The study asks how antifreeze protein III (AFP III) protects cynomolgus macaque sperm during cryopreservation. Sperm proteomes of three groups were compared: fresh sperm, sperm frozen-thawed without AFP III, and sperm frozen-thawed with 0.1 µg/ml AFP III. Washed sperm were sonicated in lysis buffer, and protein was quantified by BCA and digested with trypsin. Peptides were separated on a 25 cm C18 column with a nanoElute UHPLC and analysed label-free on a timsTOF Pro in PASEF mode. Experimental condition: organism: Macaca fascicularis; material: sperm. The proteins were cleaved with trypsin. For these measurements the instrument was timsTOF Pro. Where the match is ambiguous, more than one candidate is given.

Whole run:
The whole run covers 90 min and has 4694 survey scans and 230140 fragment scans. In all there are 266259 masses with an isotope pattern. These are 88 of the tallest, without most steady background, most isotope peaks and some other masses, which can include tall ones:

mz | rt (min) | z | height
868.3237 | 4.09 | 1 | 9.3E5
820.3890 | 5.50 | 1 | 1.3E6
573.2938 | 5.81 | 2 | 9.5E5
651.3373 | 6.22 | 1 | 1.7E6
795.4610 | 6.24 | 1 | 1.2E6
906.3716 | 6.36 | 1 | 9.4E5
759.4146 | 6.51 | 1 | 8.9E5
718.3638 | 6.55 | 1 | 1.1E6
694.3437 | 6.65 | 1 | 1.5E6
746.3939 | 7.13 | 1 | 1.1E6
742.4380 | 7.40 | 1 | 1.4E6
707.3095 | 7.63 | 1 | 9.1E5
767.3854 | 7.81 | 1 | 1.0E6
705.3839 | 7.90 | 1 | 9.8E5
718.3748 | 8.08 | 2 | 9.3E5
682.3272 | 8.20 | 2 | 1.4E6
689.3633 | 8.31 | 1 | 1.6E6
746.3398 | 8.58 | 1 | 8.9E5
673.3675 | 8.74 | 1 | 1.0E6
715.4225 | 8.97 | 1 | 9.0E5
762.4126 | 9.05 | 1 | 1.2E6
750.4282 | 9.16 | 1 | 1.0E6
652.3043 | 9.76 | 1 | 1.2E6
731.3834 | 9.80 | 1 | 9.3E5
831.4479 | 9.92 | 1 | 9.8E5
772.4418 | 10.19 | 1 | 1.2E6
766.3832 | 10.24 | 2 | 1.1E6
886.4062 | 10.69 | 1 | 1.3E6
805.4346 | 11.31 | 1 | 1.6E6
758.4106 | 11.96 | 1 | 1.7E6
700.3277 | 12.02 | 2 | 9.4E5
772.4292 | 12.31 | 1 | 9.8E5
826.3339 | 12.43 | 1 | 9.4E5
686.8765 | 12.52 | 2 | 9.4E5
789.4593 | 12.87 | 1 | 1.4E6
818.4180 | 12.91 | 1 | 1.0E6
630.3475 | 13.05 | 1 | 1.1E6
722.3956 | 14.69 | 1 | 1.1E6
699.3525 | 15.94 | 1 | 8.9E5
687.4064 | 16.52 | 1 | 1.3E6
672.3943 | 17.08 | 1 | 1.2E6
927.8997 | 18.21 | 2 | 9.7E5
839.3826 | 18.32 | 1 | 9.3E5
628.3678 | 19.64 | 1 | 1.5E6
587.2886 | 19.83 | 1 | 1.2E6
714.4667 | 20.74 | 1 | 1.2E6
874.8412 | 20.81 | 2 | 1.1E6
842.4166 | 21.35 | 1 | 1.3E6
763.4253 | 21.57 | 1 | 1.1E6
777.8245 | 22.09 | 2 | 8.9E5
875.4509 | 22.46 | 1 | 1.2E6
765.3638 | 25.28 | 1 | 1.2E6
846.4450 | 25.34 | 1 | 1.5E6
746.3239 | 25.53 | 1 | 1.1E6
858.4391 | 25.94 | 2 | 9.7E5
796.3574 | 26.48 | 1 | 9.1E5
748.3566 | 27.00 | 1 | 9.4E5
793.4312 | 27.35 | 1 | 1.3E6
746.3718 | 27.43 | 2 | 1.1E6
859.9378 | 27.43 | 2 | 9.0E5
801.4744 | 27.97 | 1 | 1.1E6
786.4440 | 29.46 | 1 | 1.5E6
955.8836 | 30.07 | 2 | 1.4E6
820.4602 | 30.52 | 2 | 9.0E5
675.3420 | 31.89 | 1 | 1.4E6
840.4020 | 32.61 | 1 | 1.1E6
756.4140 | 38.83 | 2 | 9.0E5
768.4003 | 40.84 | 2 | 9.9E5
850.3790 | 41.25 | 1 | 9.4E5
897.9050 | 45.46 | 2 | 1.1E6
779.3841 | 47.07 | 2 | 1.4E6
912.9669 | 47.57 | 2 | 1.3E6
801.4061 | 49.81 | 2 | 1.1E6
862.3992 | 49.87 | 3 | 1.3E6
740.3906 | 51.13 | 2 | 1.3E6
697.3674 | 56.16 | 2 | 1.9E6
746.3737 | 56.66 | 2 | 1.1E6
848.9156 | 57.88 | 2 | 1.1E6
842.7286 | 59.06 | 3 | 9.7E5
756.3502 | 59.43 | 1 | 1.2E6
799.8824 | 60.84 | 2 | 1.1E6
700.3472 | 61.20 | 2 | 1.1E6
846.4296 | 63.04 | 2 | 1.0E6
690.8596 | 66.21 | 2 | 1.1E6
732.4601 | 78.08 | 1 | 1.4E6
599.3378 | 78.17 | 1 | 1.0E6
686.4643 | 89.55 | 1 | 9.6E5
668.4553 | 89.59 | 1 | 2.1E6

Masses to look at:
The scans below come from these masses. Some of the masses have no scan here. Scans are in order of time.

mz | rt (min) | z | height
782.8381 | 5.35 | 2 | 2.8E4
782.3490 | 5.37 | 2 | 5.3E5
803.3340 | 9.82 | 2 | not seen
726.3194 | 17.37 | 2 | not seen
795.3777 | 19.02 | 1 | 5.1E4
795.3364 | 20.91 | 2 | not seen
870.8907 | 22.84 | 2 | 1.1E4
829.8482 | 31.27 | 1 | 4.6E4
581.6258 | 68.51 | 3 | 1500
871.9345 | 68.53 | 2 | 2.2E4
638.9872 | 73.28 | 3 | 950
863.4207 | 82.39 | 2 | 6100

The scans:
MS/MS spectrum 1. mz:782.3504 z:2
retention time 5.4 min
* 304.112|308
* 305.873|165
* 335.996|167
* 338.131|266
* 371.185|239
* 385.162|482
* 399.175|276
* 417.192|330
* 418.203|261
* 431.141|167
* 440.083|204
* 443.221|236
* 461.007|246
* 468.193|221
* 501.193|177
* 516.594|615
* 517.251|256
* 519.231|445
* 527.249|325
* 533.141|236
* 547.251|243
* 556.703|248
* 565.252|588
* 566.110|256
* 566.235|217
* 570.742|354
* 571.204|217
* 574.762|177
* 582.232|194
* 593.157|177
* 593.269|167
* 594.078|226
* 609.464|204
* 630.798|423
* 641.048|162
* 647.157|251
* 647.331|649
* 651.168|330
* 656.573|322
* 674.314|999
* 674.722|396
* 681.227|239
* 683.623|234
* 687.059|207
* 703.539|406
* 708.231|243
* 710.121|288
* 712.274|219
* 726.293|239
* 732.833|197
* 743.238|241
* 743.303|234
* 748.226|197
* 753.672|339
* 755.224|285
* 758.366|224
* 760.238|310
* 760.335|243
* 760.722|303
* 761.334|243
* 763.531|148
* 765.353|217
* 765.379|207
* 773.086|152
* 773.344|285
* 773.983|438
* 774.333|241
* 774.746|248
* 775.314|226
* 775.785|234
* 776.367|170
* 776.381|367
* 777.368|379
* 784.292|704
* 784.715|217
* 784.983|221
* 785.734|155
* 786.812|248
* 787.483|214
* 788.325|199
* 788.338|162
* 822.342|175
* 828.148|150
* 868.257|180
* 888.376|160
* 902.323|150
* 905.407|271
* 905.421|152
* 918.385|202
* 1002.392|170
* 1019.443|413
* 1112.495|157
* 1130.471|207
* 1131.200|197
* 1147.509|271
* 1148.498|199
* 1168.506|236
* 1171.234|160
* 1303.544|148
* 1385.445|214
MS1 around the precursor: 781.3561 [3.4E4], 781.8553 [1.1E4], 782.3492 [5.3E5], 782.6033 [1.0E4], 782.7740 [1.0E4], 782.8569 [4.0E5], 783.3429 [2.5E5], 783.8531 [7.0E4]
Leading candidate: TDSLQNEEKEENK (99%)
Marked peaks:
304.112	b3
417.192	b4
443.221	internal SLQN
519.231	y4
527.249	b5-H2O
565.252	y9-H2O 2+
630.798	y10 2+
647.331	y5
674.314	y11 2+
758.366	y6-H2O
760.335	a7
773.344	prec-H2O 2+
776.381	y6
788.338	b7
888.376	y7-NH3
905.421	y7
1019.443	y8
1130.471	y9-NH3
1147.509	y9
1303.544	b11

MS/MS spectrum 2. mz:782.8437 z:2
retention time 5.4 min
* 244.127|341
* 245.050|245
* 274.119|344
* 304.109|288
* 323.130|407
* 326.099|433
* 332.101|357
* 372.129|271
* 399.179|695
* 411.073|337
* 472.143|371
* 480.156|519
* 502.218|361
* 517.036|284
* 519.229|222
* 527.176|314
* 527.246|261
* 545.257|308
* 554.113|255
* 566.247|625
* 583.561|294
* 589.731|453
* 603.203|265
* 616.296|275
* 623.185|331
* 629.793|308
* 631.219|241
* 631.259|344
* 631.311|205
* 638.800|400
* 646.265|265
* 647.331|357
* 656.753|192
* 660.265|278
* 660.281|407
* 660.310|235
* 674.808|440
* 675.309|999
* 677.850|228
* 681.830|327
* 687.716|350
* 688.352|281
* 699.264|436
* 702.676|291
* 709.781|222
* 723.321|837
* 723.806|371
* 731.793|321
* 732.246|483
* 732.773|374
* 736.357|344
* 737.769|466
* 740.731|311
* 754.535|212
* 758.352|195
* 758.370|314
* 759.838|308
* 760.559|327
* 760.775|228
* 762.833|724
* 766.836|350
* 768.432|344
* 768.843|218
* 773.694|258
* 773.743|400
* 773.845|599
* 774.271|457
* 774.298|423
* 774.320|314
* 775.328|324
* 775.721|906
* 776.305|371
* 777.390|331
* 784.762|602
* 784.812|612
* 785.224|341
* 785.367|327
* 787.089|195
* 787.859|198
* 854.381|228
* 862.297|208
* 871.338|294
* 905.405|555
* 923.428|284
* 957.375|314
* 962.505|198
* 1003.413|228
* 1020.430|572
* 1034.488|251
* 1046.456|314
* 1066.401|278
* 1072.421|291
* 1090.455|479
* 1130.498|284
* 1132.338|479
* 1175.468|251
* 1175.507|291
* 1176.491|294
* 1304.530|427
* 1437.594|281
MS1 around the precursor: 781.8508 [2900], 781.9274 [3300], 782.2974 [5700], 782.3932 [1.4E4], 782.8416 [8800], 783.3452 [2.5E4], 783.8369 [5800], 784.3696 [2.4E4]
Against scan 1, this peptide measures about 0.99 Da heavier. Recurring here: that scan's b3, y4, y5 and y7. Shifted by that mass, divided by the ion's charge: scan 1's b11 to 1304.530, y8 to 1020.430, y11 2+ to 674.808.
Leading candidate: TDSLQN(deam)EEKEENK (99%)
Marked peaks:
244.127	y2-NH3
304.109	b3
399.179	b4-H2O
502.218	y4-NH3
519.229	y4
527.246	b5-H2O
545.257	b5
566.247	y9-NH3 2+
631.311	y10 2+
647.331	y5
660.281	b6
674.808	y11 2+
709.781	b12 2+
723.321	y12-H2O 2+
723.806	y12-NH3 2+
758.370	y6-H2O
773.845	prec-H2O 2+
774.320	prec-NH3 2+
905.405	y7
1003.413	y8-NH3
1020.430	y8
1046.456	b9
1130.498	y9-H2O
1175.507	b10
1304.530	b11

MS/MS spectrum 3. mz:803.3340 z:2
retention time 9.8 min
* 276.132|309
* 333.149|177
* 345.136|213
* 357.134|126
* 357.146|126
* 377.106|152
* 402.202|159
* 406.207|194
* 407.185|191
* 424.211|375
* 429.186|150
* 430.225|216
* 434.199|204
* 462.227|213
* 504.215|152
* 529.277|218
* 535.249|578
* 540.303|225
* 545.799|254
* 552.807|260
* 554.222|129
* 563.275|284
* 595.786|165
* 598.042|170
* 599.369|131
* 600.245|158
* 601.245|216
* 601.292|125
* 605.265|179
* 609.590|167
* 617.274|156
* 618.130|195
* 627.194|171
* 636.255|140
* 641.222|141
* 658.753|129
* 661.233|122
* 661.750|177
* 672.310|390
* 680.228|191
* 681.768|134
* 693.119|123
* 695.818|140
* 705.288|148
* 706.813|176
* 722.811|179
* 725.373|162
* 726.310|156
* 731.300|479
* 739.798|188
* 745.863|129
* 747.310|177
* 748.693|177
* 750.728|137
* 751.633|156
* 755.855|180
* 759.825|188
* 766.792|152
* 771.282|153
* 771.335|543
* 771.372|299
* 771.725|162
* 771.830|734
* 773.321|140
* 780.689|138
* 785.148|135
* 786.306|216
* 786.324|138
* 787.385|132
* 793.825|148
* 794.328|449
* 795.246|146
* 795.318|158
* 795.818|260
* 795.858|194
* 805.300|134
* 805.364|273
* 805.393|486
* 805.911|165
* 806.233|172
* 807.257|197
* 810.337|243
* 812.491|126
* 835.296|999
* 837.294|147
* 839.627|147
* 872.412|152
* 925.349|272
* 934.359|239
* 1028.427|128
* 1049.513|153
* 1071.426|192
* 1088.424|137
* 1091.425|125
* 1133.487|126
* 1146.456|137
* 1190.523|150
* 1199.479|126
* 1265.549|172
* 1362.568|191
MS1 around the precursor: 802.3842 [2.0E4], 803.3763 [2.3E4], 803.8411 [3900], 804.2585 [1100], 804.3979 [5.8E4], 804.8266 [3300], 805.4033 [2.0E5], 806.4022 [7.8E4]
Leading candidate: SGVYQHVTGEM(ox)MGGH (60%); else SGVYQHVTGEMM(ox)GGH (40%)
Marked peaks for the leading candidate:
407.185	b4
429.186	internal YQH
535.249	b5
600.245	y11 2+
672.310	b6
681.768	y12 2+
722.811	y13-NH3 2+
731.300	y13 2+
759.825	y14 2+
771.335	prec-CH4SO 2+
771.372	b7
771.830	prec-CH4SO 2+ isotope
794.328	prec-H2O 2+
835.296	y8
872.412	b8
934.359	y9
1071.426	y10
1199.479	y11
1362.568	y12

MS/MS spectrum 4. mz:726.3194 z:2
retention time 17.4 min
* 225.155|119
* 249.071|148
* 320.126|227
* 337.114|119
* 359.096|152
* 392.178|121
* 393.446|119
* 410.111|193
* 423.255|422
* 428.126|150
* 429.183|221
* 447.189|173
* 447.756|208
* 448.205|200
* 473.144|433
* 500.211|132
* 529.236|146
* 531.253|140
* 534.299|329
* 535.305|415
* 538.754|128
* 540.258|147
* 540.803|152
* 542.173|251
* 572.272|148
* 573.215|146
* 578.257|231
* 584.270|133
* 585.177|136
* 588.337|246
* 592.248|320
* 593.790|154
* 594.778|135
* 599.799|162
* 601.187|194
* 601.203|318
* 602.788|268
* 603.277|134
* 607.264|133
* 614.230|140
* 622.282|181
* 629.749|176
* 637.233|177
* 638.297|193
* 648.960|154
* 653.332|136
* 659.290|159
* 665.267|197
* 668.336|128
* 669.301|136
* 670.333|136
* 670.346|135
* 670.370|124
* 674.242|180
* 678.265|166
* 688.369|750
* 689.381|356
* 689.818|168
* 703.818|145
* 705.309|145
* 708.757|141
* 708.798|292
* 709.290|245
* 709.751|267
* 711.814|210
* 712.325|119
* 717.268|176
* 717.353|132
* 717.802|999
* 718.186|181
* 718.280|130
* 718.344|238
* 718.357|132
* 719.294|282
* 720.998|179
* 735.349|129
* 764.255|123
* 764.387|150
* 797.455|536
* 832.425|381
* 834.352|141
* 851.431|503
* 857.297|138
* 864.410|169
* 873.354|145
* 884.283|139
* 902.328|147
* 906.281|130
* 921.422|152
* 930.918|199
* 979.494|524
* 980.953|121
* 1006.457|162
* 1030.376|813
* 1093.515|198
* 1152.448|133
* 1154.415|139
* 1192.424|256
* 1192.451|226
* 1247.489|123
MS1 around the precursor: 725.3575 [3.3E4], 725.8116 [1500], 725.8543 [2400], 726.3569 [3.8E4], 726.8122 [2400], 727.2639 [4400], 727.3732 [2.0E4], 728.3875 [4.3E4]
Leading candidate: C(cam)SQ(-nh3)NQYHQYLK (30%); else C(cam)SQN(-nh3)QYHQYLK (10%)
Marked peaks for the leading candidate:
359.096	b3
423.255	y3
429.183	internal QYH
473.144	b4
534.299	y4-NH3
538.754	y8-NH3 2+
592.248	internal YHQY
601.203	b5
602.788	y9 2+
688.369	y5
717.802	prec-NH3 2+
764.255	b6
851.431	y6
884.283	b7-NH3
979.494	y7
1093.515	y8
1192.451	b9

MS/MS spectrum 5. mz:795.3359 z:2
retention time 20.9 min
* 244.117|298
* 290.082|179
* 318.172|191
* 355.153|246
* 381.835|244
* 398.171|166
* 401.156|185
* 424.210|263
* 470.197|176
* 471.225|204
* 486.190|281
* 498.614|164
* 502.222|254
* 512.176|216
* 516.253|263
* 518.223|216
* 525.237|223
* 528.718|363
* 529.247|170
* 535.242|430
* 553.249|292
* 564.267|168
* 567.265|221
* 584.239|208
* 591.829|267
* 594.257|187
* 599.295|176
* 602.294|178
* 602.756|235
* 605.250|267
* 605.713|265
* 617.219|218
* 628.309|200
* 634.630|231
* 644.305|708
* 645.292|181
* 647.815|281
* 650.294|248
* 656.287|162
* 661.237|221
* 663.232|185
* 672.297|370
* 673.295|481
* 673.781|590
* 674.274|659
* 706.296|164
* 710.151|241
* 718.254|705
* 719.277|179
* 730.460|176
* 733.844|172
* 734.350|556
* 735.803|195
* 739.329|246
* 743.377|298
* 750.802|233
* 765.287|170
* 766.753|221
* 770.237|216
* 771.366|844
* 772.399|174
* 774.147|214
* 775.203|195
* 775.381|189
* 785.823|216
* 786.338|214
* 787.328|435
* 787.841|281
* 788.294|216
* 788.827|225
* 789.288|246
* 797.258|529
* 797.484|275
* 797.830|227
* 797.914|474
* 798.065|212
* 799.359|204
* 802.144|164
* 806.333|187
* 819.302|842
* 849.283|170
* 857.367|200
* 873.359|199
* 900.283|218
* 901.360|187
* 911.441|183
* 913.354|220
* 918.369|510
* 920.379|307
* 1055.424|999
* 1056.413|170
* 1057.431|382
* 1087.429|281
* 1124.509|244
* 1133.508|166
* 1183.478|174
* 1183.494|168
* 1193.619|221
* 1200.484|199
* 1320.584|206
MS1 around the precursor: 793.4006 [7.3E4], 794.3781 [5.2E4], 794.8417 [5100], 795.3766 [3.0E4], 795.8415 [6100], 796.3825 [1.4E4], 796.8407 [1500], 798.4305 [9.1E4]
Leading candidate: SGVYQHVTGEMMGGH (99%)
Marked peaks:
401.156	y4
518.223	b5-NH3
535.242	b5
644.305	a6
661.237	y6
672.297	b6
673.781	y12 2+
718.254	y7
743.377	a7
771.366	b7
786.338	prec-H2O 2+
819.302	y8
911.441	b9-H2O
918.369	y9
1055.424	y10
1183.494	y11

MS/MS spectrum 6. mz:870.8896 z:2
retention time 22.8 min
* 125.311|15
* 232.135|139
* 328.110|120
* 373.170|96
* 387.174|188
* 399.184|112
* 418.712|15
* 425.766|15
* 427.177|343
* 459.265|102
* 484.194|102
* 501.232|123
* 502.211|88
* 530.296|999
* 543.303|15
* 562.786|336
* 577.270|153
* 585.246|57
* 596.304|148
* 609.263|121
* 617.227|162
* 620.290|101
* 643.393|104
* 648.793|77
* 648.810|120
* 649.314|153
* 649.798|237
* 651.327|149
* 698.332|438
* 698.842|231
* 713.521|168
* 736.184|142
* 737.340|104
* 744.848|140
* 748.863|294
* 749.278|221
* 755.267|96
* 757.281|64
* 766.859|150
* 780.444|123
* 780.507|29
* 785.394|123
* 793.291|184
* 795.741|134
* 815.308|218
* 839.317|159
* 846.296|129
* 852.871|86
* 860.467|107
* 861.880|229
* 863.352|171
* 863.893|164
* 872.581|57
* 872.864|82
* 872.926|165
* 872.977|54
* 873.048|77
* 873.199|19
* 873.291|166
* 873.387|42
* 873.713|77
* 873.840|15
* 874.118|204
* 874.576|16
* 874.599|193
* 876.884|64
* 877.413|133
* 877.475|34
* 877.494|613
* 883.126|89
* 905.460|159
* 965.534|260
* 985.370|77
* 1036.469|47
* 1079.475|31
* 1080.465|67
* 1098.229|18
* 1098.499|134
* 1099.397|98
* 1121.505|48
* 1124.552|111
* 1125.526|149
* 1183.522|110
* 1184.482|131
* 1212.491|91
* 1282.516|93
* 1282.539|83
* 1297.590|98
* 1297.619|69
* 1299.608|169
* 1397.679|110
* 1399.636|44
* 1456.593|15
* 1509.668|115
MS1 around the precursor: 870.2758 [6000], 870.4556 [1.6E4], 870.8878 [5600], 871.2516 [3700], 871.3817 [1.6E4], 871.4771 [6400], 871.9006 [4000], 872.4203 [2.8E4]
Leading candidate: DETVGDC(cam)SPHIANIGR (99%)
Marked peaks:
232.135	y2
328.110	b3-H2O
373.170	internal TVGD
427.177	b4-H2O
459.265	y4
484.194	b5-H2O
502.211	b5
530.296	y5
562.786	y10 2+
617.227	b6
620.290	y11 2+
643.393	y6
648.810	y12 2+
649.314	y12 2+ isotope
698.332	y13 2+
748.863	y14 2+
780.444	y7
846.296	b8-H2O
860.467	y8-NH3
861.880	prec-H2O 2+
877.494	y8
1124.552	y10
1282.539	b12
1509.668	b14

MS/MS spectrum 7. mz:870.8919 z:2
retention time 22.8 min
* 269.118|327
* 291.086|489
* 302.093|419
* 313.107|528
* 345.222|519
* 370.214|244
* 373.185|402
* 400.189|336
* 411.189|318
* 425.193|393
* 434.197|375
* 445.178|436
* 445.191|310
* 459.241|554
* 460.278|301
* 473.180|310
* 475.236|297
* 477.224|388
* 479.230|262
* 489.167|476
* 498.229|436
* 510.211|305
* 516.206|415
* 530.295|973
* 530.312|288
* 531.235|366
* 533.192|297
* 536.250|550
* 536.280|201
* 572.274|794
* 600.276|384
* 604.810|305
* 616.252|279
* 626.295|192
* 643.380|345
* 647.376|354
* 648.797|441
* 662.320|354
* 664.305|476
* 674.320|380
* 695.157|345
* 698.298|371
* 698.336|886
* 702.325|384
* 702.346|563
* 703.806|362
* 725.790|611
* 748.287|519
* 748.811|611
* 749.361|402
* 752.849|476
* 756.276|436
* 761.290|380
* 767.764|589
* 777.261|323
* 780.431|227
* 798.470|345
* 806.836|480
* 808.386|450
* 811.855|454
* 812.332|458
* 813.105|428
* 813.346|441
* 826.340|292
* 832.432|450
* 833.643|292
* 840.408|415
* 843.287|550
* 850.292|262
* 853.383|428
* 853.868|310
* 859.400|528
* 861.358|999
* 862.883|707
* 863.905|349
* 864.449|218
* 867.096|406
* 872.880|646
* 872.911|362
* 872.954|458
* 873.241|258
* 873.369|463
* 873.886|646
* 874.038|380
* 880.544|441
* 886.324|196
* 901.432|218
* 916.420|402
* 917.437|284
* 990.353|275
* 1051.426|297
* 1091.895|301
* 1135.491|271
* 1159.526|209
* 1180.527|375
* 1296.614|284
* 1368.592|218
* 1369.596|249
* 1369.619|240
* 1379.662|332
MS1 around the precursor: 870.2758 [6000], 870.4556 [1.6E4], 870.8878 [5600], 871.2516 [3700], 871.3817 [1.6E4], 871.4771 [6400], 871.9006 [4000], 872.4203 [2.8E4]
Same precursor as scan 6 and at about the same time. Shared peaks include scan 6's y6, y7, y12 2+ and y13 2+.
Leading candidate: DETVGDC(cam)SPHIANIGR (90%)
Marked peaks:
345.222	y3
445.191	b4
530.312	y5
643.380	y6
648.797	y12 2+
698.336	y13 2+
777.261	b7
780.431	y7
1296.614	y12

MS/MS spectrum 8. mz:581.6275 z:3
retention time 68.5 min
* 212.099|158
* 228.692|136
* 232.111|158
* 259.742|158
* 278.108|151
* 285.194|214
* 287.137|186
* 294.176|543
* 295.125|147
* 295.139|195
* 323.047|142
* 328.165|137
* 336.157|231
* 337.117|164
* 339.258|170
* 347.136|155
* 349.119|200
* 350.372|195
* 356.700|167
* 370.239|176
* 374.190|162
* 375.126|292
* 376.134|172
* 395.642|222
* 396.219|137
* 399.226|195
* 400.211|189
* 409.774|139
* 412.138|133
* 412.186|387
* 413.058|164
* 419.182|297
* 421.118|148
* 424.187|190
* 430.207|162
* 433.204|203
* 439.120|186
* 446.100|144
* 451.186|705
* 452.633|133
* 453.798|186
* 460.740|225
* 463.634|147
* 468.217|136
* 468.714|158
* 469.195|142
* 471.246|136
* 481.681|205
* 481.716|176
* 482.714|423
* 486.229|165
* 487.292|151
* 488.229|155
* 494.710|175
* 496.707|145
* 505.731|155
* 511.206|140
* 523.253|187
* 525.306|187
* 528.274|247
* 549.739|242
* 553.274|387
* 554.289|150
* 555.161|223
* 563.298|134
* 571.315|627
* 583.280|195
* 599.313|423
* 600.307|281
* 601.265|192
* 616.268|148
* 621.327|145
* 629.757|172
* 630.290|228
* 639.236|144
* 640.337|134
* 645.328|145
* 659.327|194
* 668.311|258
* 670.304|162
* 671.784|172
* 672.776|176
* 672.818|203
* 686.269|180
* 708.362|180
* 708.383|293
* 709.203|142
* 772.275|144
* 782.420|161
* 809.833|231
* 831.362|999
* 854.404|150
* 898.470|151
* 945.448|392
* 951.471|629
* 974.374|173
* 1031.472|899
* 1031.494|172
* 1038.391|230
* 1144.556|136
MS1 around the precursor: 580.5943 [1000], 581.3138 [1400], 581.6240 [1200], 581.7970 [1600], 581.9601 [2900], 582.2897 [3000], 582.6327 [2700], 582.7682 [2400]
Leading candidate: QAQTGIISLYDC(cam)VFK (99%)
Marked peaks:
294.176	y2
328.165	b3
412.186	b4-NH3
468.217	b5-H2O
469.195	b5-NH3
486.229	b5
553.274	y4
571.315	a6
599.313	b6
668.311	y5
708.362	y12 2+
782.420	b8-NH3
831.362	y6
1031.494	y8
1144.556	y9

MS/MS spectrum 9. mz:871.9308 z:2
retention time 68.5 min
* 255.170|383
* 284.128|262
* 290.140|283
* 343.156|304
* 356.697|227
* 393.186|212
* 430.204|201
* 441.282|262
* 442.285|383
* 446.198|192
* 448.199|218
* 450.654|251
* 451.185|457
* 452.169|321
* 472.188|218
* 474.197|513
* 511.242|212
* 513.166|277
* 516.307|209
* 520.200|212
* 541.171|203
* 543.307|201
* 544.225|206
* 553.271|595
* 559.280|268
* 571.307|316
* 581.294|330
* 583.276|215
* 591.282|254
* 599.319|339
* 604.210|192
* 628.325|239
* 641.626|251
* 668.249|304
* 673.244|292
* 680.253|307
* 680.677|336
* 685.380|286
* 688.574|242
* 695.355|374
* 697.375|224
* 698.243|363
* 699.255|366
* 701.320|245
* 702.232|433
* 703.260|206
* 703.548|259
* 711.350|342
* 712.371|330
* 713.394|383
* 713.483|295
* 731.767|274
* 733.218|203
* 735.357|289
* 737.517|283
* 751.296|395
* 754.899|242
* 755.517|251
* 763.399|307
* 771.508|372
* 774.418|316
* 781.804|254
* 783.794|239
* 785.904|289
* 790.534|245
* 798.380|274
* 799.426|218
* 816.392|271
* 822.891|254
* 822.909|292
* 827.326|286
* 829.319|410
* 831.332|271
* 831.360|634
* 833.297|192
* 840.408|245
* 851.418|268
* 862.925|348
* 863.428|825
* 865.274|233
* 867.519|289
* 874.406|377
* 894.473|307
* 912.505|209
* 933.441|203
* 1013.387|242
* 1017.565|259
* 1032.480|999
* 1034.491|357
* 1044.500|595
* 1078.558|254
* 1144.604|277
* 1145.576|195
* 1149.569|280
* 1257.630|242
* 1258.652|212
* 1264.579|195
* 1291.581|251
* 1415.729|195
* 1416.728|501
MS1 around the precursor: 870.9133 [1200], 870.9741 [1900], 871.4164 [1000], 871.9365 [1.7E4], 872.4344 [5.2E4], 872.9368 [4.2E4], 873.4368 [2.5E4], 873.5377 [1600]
Same neutral mass as scan 8, at another charge and at about the same time. The peaks in common include scan 8's b6, y4 and y6.
Leading candidate: QAQTGIISLYDC(cam)VFK (90%)
Marked peaks:
553.271	y4
581.294	b6-H2O
599.319	b6
695.355	b7-NH3
763.399	y13-H2O 2+
799.426	b8
831.360	y6
862.925	prec-H2O 2+
863.428	prec-NH3 2+
912.505	b9
1257.630	y10
1415.729	y12

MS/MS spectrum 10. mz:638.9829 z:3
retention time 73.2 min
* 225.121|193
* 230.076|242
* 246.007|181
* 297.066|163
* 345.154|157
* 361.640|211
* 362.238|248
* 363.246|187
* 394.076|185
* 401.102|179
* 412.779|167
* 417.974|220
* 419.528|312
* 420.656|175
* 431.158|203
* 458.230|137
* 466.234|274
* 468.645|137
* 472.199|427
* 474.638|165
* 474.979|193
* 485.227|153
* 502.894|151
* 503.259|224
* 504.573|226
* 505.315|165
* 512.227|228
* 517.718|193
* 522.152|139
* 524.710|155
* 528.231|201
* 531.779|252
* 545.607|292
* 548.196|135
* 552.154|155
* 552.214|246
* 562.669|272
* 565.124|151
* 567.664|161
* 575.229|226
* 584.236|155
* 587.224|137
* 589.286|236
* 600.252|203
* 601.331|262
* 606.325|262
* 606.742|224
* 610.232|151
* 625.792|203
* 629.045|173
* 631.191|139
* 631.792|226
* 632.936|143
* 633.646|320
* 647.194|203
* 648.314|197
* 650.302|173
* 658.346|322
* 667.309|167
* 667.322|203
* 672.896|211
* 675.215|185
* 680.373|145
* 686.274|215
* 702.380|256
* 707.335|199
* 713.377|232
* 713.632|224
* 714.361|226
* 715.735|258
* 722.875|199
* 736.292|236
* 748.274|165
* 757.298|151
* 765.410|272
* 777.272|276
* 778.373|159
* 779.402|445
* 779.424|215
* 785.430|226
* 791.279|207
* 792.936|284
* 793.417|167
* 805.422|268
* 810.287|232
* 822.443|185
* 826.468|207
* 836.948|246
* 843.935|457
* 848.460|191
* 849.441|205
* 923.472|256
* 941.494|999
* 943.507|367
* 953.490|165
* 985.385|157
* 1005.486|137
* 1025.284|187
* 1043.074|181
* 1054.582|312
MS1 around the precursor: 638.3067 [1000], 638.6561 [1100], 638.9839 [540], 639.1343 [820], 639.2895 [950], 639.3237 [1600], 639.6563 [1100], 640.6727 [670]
Leading candidate: NDEIQNFIDTLNHTLK (90%)
Marked peaks:
230.076	b2
472.199	b4
600.252	b5
601.331	y10 2+
658.346	y11 2+
713.377	y12-H2O 2+
826.468	y7
923.472	y8-H2O
941.494	y8
1054.582	y9

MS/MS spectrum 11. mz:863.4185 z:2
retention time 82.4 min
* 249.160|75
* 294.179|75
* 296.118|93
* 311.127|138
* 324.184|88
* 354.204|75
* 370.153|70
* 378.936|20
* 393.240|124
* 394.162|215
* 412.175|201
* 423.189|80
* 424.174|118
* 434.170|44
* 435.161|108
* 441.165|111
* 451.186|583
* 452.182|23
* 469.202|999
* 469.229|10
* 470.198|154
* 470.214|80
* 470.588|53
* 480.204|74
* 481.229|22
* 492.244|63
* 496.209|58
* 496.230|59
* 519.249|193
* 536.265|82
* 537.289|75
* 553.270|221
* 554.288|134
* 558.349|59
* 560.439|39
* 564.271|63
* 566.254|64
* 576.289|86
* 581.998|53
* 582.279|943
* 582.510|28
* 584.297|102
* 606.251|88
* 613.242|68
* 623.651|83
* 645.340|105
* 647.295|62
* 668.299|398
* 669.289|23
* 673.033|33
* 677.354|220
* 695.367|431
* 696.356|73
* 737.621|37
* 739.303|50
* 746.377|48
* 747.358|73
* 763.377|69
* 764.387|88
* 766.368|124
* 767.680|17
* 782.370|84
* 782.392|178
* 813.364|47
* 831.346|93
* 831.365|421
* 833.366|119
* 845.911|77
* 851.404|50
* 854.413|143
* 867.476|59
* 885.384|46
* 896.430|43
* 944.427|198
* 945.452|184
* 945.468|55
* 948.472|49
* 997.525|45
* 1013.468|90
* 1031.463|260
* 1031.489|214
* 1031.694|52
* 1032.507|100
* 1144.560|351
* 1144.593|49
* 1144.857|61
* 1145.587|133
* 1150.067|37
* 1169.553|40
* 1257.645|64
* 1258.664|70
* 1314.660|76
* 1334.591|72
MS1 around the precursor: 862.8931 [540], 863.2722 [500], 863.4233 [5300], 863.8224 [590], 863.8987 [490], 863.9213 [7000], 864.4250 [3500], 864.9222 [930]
Against scan 9, the neutral mass is about 17.02 Da lighter. The peaks in common include scan 9's y4, y6 and y10. Shifted by that mass: that scan's b8 to 782.392.
Leading candidate: (pyro)-QAQTGIISLYDC(cam)VFK (99%)
Marked peaks:
294.179	y2
311.127	b3
393.240	y3
394.162	b4-H2O
412.175	b4
451.186	b5-H2O
452.182	b5-NH3
469.202	b5
553.270	y4
554.288	a6
564.271	b6-H2O
582.279	b6
668.299	y5
677.354	b7-H2O
695.367	b7
763.377	y13-H2O 2+
764.387	b8-H2O
782.392	b8
813.364	y6-H2O
831.365	y6
854.413	prec-H2O 2+
1013.468	y8-H2O
1031.489	y8
1144.560	y9
1257.645	y10
1314.660	y11

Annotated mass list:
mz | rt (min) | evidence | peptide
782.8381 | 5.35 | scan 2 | TDSLQN(deam)EEKEENK
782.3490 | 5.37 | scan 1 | TDSLQNEEKEENK
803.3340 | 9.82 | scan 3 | SGVYQHVTGEM(ox)MGGH (site uncertain)
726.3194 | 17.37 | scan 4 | C(cam)SQ(-nh3)NQYHQYLK (only a guess)
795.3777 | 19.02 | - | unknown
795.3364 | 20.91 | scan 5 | SGVYQHVTGEMMGGH
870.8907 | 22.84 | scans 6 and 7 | DETVGDC(cam)SPHIANIGR
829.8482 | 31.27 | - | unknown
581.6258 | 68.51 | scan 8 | QAQTGIISLYDC(cam)VFK
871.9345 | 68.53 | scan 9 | QAQTGIISLYDC(cam)VFK
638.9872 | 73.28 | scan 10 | NDEIQNFIDTLNHTLK
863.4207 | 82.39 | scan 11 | (pyro)-QAQTGIISLYDC(cam)VFK